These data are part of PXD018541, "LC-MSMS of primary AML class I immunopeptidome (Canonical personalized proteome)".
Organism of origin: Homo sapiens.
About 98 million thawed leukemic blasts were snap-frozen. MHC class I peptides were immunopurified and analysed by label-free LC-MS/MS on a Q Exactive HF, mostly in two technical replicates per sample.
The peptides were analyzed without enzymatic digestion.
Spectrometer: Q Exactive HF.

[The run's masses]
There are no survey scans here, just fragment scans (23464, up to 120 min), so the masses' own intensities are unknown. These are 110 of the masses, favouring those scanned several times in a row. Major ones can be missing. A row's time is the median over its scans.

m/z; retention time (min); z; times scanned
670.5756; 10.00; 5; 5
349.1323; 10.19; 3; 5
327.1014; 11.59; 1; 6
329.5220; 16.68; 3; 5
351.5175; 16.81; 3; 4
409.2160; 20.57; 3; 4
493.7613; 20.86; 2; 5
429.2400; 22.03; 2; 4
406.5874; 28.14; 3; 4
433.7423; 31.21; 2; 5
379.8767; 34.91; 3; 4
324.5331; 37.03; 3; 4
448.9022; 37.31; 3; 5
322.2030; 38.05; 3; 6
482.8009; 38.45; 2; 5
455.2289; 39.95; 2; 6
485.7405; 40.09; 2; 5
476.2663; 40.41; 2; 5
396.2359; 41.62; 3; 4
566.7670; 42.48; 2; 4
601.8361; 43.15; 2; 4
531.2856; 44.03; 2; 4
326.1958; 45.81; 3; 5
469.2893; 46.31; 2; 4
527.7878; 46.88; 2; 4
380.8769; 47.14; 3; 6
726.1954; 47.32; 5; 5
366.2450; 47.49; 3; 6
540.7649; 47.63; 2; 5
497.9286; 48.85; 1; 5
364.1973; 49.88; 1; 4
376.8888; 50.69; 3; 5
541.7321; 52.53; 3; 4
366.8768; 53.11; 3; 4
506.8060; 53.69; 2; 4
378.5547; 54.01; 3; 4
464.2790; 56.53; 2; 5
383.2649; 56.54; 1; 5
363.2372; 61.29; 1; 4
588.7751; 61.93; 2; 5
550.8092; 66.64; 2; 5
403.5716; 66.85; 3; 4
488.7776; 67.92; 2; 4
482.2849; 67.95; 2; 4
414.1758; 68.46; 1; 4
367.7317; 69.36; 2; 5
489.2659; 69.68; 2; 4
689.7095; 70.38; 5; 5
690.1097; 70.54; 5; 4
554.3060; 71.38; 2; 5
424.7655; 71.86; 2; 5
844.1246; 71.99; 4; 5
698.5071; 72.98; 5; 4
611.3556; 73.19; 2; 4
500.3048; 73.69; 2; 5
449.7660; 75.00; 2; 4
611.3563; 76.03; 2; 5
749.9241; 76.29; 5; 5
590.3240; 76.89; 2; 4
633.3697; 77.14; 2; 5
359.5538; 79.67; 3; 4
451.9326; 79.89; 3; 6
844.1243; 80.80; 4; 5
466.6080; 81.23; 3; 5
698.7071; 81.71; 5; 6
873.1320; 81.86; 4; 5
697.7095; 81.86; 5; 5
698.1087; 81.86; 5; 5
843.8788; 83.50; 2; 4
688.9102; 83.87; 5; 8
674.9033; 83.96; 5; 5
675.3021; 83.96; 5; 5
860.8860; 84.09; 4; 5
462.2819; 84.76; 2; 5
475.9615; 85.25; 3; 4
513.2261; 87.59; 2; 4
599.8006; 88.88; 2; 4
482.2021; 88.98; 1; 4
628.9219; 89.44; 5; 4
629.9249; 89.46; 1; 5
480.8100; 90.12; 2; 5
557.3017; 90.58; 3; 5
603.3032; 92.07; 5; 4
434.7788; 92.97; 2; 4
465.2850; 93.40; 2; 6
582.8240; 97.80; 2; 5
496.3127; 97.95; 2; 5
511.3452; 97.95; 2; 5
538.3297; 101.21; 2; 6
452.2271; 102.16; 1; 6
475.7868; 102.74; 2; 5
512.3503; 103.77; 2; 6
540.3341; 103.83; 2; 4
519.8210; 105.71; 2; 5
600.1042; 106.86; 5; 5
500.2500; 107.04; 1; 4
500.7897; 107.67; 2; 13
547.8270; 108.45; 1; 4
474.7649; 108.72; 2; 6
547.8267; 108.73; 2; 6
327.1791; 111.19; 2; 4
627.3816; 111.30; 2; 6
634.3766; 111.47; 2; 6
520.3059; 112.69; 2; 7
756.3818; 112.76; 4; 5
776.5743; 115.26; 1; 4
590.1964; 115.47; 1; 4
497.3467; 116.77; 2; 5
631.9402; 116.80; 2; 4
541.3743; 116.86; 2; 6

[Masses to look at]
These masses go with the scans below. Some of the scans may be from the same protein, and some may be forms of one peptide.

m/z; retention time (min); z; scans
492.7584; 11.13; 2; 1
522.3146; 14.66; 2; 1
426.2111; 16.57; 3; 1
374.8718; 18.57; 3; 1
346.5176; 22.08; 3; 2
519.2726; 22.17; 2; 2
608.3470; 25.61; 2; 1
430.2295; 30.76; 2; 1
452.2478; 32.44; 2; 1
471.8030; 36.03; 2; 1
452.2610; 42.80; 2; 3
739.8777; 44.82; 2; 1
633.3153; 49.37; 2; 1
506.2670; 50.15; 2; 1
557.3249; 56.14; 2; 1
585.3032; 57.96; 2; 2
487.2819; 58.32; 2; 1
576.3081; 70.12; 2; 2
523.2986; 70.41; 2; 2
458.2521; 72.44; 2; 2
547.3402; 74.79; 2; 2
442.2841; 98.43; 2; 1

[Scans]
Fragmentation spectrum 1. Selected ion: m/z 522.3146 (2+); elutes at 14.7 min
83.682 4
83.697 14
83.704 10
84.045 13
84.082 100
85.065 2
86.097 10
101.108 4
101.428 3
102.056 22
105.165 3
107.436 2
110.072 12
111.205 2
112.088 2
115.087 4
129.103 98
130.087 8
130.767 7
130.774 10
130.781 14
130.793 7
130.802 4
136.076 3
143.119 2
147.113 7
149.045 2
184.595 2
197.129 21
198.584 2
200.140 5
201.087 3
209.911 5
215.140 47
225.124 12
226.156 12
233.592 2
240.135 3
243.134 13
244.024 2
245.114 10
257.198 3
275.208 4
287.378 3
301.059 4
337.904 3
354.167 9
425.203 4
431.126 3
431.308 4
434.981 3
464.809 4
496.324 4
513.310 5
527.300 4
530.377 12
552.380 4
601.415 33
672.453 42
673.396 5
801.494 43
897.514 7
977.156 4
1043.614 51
Sequence: ELEAAVRKK 99%
Matched peaks:
84.05 imm. E-18
84.08 imm. K-17
86.10 imm. L/I
101.11 imm. K
102.06 a1
112.09 imm. R-17
129.10 y1-18
130.09 y1-17
147.11 y1
215.14 a2
225.12 b2-18
243.13 b2
257.20 y2-18
275.21 y2
354.17 b3-18
425.20 b4-18
431.31 y3
513.31 precursor-18^2+
530.38 y4
601.42 y5
672.45 y6
801.49 y7
897.51 b8

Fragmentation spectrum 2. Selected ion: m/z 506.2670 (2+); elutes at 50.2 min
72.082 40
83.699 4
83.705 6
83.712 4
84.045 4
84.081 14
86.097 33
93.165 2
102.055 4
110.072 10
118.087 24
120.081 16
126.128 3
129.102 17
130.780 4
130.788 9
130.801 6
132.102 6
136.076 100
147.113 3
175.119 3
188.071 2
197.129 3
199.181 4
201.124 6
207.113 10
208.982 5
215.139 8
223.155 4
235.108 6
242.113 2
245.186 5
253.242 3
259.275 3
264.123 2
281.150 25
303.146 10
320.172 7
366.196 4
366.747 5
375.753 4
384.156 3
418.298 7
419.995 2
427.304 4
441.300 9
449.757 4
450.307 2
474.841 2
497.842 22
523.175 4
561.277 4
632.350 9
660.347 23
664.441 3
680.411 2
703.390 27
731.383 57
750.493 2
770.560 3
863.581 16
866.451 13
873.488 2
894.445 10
Sequence: YRPGSVAYV 85%
Matched peaks:
72.08 imm. V
118.09 y1
136.08 imm. Y
207.11 internal AY-28
235.11 internal AY
242.11 internal PGS
281.15 y2
303.15 b2-17
320.17 b2
366.20 b7^2+
561.28 b5
632.35 a6
660.35 b6
703.39 a7
731.38 b7
866.45 a8
894.45 b8

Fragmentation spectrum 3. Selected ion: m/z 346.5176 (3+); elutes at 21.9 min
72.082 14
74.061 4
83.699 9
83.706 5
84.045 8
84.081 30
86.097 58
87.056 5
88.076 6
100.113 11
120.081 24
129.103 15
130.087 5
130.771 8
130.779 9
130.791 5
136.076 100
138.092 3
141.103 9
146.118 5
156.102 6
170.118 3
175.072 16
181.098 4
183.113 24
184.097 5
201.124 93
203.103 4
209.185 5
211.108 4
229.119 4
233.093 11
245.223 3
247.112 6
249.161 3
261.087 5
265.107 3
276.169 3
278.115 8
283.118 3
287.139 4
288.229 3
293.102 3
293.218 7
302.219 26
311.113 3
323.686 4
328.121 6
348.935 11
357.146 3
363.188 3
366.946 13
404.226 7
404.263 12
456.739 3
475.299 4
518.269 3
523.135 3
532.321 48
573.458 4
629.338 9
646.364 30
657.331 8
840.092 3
Sequence: DLYNGATRK 99%
Matched peaks:
74.06 y1^2+
84.08 imm. K-17
86.10 imm. L/I
87.06 imm. N
129.10 y1-18
130.09 y1-17
136.08 imm. Y
201.12 a2
211.11 b2-18
229.12 b2
278.12 internal YN
323.69 y6^2+
404.26 y3
475.30 y4
532.32 y5
629.34 y6-17
646.36 y6

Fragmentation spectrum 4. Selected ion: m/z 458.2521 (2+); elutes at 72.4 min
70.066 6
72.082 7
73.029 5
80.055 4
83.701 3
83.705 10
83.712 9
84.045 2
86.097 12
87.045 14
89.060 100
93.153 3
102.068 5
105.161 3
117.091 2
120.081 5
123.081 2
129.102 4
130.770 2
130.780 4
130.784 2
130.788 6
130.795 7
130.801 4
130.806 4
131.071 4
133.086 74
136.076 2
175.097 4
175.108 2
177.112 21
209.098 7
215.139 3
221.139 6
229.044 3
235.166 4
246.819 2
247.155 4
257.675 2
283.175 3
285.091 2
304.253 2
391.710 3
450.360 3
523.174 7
Sequence: no reliable match

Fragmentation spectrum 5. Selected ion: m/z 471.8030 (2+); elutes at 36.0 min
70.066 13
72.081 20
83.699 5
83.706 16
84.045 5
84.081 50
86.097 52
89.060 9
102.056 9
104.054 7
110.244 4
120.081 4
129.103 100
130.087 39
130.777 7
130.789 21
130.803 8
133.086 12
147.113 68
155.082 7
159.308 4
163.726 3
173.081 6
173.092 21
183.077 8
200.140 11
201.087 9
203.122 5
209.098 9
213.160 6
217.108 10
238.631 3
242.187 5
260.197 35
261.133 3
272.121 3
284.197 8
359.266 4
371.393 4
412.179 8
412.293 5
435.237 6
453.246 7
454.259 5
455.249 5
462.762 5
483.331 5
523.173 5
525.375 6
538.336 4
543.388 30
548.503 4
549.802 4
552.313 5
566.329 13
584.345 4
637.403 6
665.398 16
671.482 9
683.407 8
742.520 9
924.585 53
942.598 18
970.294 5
Sequence: EAAKALVLK 99%
Matched peaks:
72.08 imm. V
84.05 imm. E-18
84.08 imm. K-17
86.10 imm. L/I
102.06 a1
129.10 y1-18
130.09 y1-17
147.11 y1
173.09 a2
183.08 b2-18
200.14 internal AK
201.09 b2
213.16 internal LV
242.19 y2-18
260.20 y2
272.12 b3
284.20 internal ALV
359.27 y3
412.29 internal KALV
453.25 b5-18
543.39 y5
566.33 b6-18
584.35 b6
665.40 b7-18
671.48 y6
683.41 b7
742.52 y7
942.60 precursor

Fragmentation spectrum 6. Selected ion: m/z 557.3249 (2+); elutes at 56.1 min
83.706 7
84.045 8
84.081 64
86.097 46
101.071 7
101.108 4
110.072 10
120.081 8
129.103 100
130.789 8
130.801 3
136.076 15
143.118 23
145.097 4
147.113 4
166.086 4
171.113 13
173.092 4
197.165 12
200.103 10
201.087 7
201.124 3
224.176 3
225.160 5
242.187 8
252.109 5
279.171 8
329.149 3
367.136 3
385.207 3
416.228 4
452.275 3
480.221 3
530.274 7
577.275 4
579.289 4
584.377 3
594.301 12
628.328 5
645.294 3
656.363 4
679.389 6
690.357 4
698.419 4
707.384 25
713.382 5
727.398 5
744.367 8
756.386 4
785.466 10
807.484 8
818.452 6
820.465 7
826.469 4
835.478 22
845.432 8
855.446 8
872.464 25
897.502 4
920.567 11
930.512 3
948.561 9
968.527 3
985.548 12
Sequence: KIKVDNHLF 99%
Matched peaks:
84.08 imm. K-17
86.10 imm. L/I
101.11 a1
110.07 imm. H
120.08 imm. F
166.09 y1
224.18 b2-18
225.16 b2-17
242.19 b2
279.17 y2
367.14 internal DNH
416.23 y3
480.22 internal DNHL
530.27 y4
584.38 b5
645.29 y5
698.42 b6
744.37 y6
807.48 a7
818.45 b7-17
835.48 b7
872.46 y7
920.57 a8
948.56 b8
968.53 y8-17
985.55 y8

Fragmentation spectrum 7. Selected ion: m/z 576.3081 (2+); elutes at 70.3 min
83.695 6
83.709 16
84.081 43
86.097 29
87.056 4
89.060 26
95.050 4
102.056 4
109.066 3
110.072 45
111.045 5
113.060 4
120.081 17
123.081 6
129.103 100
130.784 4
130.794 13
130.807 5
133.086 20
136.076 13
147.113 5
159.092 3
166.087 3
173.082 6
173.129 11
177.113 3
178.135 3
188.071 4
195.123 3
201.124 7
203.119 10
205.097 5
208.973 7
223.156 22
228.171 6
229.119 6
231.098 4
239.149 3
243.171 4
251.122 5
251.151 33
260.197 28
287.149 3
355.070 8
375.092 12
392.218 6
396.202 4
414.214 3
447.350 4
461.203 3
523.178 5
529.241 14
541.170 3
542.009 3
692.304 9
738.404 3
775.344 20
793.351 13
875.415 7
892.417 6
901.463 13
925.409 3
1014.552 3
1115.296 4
Sequence: HLYDYTVKL 99%
Matched peaks:
84.08 imm. K-17
86.10 imm. L/I
110.07 imm. H
136.08 imm. Y
223.16 a2
243.17 y2-17
251.15 b2
260.20 y2
396.20 b3-18
414.21 b3
529.24 b4
692.30 b5
738.40 y6
775.34 b6-18
793.35 b6
892.42 b7
901.46 y7
1014.55 y8

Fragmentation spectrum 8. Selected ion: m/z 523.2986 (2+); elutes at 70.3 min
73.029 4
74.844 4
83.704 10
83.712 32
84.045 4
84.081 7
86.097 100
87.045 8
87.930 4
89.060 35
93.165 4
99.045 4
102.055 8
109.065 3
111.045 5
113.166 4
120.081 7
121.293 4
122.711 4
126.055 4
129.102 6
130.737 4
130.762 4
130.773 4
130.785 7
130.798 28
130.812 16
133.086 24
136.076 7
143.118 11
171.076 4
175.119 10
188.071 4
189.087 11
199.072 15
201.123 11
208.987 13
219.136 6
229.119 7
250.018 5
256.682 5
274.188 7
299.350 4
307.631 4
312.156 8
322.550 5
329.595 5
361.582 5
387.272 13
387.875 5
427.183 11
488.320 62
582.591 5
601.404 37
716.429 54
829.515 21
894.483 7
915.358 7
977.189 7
Sequence: ESLDITIVR 99%
Matched peaks:
84.05 imm. E-18
86.10 imm. L/I
102.06 a1
175.12 y1
189.09 a2
199.07 b2-18
201.12 internal SL
229.12 internal LD
274.19 y2
312.16 b3-18
387.27 y3
427.18 b4-18
488.32 y4
601.40 y5
716.43 y6
829.52 y7

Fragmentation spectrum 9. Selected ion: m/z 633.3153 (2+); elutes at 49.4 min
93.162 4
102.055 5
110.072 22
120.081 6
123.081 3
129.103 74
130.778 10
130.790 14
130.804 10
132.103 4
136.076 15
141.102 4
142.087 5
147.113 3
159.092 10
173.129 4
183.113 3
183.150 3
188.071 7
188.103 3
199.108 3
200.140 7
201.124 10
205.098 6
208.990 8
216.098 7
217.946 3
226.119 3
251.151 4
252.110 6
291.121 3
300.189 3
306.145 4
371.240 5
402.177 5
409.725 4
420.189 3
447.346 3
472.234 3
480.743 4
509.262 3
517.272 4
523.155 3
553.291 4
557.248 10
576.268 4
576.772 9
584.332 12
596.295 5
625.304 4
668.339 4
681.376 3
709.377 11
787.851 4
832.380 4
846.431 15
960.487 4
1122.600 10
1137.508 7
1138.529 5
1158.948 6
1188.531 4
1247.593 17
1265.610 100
Sequence: KGWSHIHNTW 99%
Matched peaks:
110.07 imm. H
159.09 imm. W
205.10 y1
306.15 y2
402.18 y3-18
420.19 y3
472.23 b8-17^2+
480.74 b8^2+
557.25 y4
596.30 b5
709.38 b6
846.43 b7
960.49 b8

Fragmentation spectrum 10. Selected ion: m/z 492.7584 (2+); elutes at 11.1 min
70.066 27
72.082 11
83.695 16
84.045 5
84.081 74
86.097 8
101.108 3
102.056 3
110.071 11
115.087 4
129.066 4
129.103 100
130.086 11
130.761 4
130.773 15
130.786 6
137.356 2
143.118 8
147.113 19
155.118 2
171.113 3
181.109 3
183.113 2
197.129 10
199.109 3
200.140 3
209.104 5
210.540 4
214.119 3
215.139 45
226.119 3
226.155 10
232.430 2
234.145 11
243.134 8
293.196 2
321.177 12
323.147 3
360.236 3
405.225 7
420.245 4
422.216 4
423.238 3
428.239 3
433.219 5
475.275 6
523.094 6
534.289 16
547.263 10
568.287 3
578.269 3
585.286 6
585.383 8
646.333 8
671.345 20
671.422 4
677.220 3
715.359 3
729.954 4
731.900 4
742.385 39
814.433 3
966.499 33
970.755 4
Sequence: EIAHNVSSK 99%
Matched peaks:
72.08 imm. V
84.05 imm. E-18
84.08 imm. K-17
86.10 imm. L/I
101.11 imm. K
102.06 a1
110.07 imm. H
129.10 y1-18
130.09 y1-17
147.11 y1
215.14 a2
226.12 b4^2+
234.15 y2
243.13 b2
321.18 y3
323.15 internal AHN
420.25 y4
422.22 internal AHNV
428.24 y8^2+
433.22 b4-18
534.29 y5
547.26 b5-18
646.33 b6-18
671.35 y6
742.39 y7

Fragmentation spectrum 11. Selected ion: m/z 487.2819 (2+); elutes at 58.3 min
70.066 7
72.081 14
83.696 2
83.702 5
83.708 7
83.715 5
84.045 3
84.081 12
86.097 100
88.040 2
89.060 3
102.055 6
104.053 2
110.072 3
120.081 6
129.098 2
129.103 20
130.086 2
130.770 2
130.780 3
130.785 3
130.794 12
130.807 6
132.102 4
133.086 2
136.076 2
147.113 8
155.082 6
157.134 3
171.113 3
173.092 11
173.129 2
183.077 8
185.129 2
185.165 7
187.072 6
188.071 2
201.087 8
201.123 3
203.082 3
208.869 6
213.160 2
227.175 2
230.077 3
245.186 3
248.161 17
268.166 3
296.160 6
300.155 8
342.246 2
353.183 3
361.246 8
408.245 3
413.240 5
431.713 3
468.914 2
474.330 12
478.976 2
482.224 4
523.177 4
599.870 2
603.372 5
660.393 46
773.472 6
Sequence: EALGEIITK 99%
Matched peaks:
84.05 imm. E-18
84.08 imm. K-17
86.10 imm. L/I
102.06 a1
129.10 y1-18
130.09 y1-17
147.11 y1
157.13 internal AL-28
171.11 internal LG
173.09 a2
183.08 b2-18
185.13 internal AL
187.07 internal GE
201.09 b2
227.18 internal II
248.16 y2
296.16 b3-18
300.16 internal LGE
353.18 b4-18
361.25 y3
413.24 internal LGEI
474.33 y4
482.22 b5-18
603.37 y5
660.39 y6
773.47 y7

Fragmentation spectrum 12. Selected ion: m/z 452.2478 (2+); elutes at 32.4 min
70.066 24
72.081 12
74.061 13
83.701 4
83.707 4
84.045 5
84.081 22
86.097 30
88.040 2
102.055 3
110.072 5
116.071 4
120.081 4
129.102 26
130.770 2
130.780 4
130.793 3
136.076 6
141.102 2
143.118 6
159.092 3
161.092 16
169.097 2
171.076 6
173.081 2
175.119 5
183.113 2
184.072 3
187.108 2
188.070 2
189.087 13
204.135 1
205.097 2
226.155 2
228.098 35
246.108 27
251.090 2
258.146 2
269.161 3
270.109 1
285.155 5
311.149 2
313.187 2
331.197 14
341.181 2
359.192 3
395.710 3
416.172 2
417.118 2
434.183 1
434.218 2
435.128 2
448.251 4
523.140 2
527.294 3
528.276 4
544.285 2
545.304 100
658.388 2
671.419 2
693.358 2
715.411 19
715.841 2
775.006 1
Sequence: TSGLPSSVR 99%
Matched peaks:
70.07 imm. P
72.08 imm. V
74.06 a1
86.10 imm. L/I
161.09 a2
169.10 internal SV-18
171.08 b2-18
175.12 y1
187.11 internal SV
189.09 b2
228.10 b3-18
246.11 b3
258.15 internal SGL
331.20 a4
341.18 b4-18
359.19 b4
448.25 y4
527.29 y5-18
528.28 y5-17
545.30 y5
658.39 y6
715.41 y7

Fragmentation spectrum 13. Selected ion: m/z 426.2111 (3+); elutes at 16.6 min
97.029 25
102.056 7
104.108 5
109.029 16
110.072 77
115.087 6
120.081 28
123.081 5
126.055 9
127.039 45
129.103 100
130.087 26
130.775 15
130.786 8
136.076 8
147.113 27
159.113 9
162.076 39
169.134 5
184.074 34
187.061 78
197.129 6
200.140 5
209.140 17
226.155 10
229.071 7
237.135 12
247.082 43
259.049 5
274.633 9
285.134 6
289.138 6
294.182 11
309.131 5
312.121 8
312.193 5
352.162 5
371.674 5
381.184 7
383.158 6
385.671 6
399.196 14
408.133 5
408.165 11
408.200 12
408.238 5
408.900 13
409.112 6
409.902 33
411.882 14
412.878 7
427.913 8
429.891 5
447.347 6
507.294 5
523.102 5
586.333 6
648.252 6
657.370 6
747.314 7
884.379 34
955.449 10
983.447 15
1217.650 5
Sequence: HVDSHGHNVFK 99%
Matched peaks:
110.07 imm. H
120.08 imm. F
129.10 y1-18
130.09 y1-17
147.11 y1
197.13 y3^2+
209.14 a2
237.14 b2
294.18 y2
309.13 internal GHN
352.16 b3
385.67 b7^2+
408.20 internal GHNV
507.29 y4
884.38 b8
955.45 a9
983.45 b9

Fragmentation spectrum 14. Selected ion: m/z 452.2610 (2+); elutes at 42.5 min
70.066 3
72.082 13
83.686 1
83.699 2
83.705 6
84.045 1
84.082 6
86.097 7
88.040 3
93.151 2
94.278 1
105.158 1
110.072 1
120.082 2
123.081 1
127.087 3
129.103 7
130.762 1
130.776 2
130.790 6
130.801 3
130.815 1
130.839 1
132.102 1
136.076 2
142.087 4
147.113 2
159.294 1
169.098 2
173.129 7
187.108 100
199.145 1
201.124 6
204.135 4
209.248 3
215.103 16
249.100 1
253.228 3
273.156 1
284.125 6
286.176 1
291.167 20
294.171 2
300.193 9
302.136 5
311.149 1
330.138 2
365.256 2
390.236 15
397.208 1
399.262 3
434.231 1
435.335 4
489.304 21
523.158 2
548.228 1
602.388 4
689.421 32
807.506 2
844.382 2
Sequence: DVSIVVSGK 99%
Matched peaks:
72.08 imm. V
84.08 imm. K-17
86.10 imm. L/I
88.04 a1
129.10 y1-18
147.11 y1
173.13 internal SI-28
187.11 a2
199.15 internal VV
201.12 internal SI
204.14 y2
215.10 b2
273.16 y3-18
284.13 b3-18
286.18 internal VVS
291.17 y3
300.19 internal VSI
302.14 b3
390.24 y4
397.21 b4-18
399.26 internal VSIV
489.30 y5
602.39 y6
689.42 y7

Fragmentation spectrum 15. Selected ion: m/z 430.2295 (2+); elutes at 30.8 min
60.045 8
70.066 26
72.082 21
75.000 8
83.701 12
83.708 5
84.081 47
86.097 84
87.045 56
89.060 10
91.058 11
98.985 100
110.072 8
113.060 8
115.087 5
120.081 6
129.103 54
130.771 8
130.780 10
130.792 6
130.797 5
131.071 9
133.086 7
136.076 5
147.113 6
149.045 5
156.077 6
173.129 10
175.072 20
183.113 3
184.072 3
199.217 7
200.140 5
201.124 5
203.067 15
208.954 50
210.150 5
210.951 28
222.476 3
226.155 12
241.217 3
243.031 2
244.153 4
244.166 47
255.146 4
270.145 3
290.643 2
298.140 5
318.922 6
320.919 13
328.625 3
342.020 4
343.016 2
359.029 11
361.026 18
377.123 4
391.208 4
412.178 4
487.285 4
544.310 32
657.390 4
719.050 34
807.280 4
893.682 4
Sequence: DSLGGSVPK 99%
Matched peaks:
60.05 imm. S
70.07 imm. P
72.08 imm. V
84.08 imm. K-17
86.10 imm. L/I
129.10 y1-18
147.11 y1
175.07 a2
203.07 b2
226.16 y2-18
244.17 y2
298.14 b3-18
487.29 y5
544.31 y6
657.39 y7

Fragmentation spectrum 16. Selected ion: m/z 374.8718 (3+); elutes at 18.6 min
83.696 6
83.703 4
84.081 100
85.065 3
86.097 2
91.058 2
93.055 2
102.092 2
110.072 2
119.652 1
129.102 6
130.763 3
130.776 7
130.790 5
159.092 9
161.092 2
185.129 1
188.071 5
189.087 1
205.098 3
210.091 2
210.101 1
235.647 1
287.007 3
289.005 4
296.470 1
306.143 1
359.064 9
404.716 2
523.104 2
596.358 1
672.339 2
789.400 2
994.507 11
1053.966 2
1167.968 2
Sequence: KTSSRRTTW 90%
Matched peaks:
84.08 imm. K-17
159.09 b3^2+
205.10 y1
306.14 y2
789.40 y6-17
994.51 y8

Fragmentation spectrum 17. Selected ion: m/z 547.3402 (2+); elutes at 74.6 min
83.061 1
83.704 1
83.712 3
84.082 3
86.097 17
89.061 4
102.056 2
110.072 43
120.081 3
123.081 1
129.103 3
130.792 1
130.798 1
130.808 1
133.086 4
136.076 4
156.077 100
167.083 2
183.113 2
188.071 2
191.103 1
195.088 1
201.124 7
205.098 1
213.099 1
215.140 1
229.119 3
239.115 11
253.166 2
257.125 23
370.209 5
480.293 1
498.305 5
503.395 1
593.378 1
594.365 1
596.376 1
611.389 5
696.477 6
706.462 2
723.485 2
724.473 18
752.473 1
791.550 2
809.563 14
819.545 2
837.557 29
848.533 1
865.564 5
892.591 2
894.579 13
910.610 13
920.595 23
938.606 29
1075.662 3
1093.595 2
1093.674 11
Sequence: EVLRLILTH 99%
Matched peaks:
86.10 imm. L/I
102.06 a1
110.07 imm. H
156.08 y1
201.12 a2
215.14 internal LT
229.12 b2
239.12 y2-18
257.13 y2
370.21 y3
480.29 b4-18
498.31 b4
593.38 b5-18
594.37 b5-17
596.38 y5
611.39 b5
696.48 a6
706.46 b6-18
724.47 b6
752.47 y6
809.56 a7
819.55 b7-18
837.56 b7
848.53 y7-17
865.56 y7
910.61 a8
920.60 b8-18
938.61 b8
1093.67 precursor

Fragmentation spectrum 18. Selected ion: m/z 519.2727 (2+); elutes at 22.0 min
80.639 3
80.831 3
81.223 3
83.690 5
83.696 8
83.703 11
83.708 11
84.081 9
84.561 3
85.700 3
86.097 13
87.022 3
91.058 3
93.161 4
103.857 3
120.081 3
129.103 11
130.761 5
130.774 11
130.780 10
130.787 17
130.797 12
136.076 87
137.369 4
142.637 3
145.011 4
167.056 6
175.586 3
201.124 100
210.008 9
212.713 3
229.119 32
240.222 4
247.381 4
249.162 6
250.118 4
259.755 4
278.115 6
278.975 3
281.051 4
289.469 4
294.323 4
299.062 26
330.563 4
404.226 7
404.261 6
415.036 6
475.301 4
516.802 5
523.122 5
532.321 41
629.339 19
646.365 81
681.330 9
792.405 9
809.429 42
The same neutral mass as scan 3, in a different charge state and at about the same time. The peaks in common include that scan's b2, y3, y4, y5 and y6.
Sequence: DLYNGATRK 99%
Matched peaks:
84.08 imm. K-17
86.10 imm. L/I
129.10 y1-18
136.08 imm. Y
201.12 a2
229.12 b2
250.12 internal YN-28
278.12 internal YN
404.26 y3
475.30 y4
532.32 y5
629.34 y6-17
646.37 y6
792.41 y7-17
809.43 y7

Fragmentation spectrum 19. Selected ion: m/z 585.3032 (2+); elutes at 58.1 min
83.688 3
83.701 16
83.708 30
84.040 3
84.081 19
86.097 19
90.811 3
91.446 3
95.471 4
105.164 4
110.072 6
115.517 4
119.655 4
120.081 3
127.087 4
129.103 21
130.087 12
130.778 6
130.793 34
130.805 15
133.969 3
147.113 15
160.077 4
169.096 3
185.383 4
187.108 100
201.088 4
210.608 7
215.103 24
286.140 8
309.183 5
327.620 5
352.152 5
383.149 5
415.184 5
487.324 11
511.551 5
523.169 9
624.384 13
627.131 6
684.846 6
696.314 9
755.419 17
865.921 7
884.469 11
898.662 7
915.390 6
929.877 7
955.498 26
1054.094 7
Sequence: DVAEMHNILK 99%
Matched peaks:
84.08 imm. K-17
86.10 imm. L/I
110.07 imm. H
129.10 y1-18
130.09 y1-17
147.11 y1
187.11 a2
201.09 internal AE
215.10 b2
286.14 b3
383.15 internal MHN
415.18 b4
487.32 y4
624.38 y5
755.42 y6
884.47 y7
955.50 y8

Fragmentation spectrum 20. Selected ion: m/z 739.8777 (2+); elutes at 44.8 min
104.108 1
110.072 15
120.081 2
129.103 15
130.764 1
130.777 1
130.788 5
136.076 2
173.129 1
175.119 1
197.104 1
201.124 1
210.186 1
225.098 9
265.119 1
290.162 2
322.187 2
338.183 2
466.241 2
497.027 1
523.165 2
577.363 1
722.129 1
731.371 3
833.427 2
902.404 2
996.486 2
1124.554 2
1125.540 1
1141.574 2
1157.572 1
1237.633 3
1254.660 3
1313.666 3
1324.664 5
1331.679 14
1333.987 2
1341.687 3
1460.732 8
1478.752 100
Sequence: HSIQYSGEVRRF 99%
Matched peaks:
110.07 imm. H
120.08 imm. F
136.08 imm. Y
197.10 a2
225.10 b2
322.19 y2
338.18 b3
466.24 b4
577.36 y4
731.37 precursor-17^2+
833.43 y7-17
902.40 b8
996.49 y8-17
1124.55 y9-17
1141.57 y9
1157.57 b10
1237.63 y10-17
1254.66 y10
1313.67 b11
1324.66 y11-17
1341.69 y11
1478.75 precursor

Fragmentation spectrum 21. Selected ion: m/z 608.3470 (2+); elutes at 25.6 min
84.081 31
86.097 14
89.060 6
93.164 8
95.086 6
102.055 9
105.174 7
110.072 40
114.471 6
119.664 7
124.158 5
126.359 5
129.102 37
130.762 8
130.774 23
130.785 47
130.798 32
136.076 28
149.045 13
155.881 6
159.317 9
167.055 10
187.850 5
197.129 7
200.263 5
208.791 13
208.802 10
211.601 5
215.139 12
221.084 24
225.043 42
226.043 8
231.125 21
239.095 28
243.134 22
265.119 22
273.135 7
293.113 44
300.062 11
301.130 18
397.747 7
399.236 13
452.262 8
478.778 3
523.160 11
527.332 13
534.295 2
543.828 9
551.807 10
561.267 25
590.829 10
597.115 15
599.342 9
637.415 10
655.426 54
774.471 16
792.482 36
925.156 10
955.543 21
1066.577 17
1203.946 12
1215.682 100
Sequence: ELRKKHYEL 99%
Matched peaks:
84.08 imm. K-17
86.10 imm. L/I
102.06 a1
110.07 imm. H
136.08 imm. Y
215.14 a2
243.13 b2
399.24 b3
527.33 b4
543.83 y8^2+
561.27 y4
599.34 precursor-18^2+
637.42 b5-18
655.43 b5
774.47 b6-18
792.48 b6
955.54 b7
1066.58 b8-18
1215.68 precursor

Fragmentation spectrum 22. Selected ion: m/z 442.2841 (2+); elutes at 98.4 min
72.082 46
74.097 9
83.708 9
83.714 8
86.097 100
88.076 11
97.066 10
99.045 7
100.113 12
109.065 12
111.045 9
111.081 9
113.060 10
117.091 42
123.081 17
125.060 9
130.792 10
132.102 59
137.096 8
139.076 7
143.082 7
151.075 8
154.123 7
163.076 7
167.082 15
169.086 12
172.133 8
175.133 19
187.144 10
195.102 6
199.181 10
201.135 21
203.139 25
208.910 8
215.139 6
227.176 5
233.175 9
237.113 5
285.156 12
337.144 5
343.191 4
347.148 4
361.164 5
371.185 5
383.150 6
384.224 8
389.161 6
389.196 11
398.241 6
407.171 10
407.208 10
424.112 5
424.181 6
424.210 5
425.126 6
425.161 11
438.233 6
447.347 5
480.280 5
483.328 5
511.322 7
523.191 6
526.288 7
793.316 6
Sequence: none found

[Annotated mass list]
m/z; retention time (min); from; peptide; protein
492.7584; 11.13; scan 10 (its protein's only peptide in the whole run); EIAHNVSSK; RPL32 (rests on one peptide)
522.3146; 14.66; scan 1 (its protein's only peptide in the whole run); ELEAAVRKK; RPAP2 (rests on one peptide)
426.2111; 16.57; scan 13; HVDSHGHNVFK; MCM2
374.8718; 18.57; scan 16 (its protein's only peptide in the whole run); KTSSRRTTW; LSM14B (rests on one peptide)
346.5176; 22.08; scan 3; DLYNGATRK; DNAJA1
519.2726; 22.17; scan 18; DLYNGATRK; DNAJA1
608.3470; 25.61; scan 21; ELRKKHYEL; HIP1
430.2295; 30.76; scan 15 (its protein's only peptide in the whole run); DSLGGSVPK; RREB1 (rests on one peptide)
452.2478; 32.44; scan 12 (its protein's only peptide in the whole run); TSGLPSSVR; NUDT4 (or a close relative) (rests on one peptide)
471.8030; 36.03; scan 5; EAAKALVLK; STAT6
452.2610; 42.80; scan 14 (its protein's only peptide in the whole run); DVSIVVSGK; ZBTB10 (rests on one peptide)
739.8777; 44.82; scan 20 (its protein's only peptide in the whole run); HSIQYSGEVRRF; CAT (rests on one peptide)
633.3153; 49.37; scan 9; KGWSHIHNTW; CHD1
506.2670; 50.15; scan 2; YRPGSVAYV; ACLY
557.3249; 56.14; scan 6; KIKVDNHLF; PIP4K2A (or a close relative)
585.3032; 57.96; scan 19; DVAEMHNILK; PIP4K2A (or a close relative)
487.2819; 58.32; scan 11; EALGEIITK; ARB2A
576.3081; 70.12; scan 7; HLYDYTVKL; HIP1
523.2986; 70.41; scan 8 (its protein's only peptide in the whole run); ESLDITIVR; RIPOR2 (rests on one peptide)
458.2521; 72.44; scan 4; unknown; -
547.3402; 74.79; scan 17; EVLRLILTH; TTI2
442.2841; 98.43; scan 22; unknown; -

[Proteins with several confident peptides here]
- Scans 6 and 19: 2 peptides of Phosphatidylinositol 5-phosphate 4-kinase type-2 alpha (PIP4K2A, P48426). These scans cover residues 71-79 and 151-160 of its 406 residues. Each could also come from a close relative.
- Scans 7 and 21: 2 peptides of Huntingtin-interacting protein 1 (HIP1, O00291). These scans cover residues 234-242 and 1003-1011 of its 1037 residues.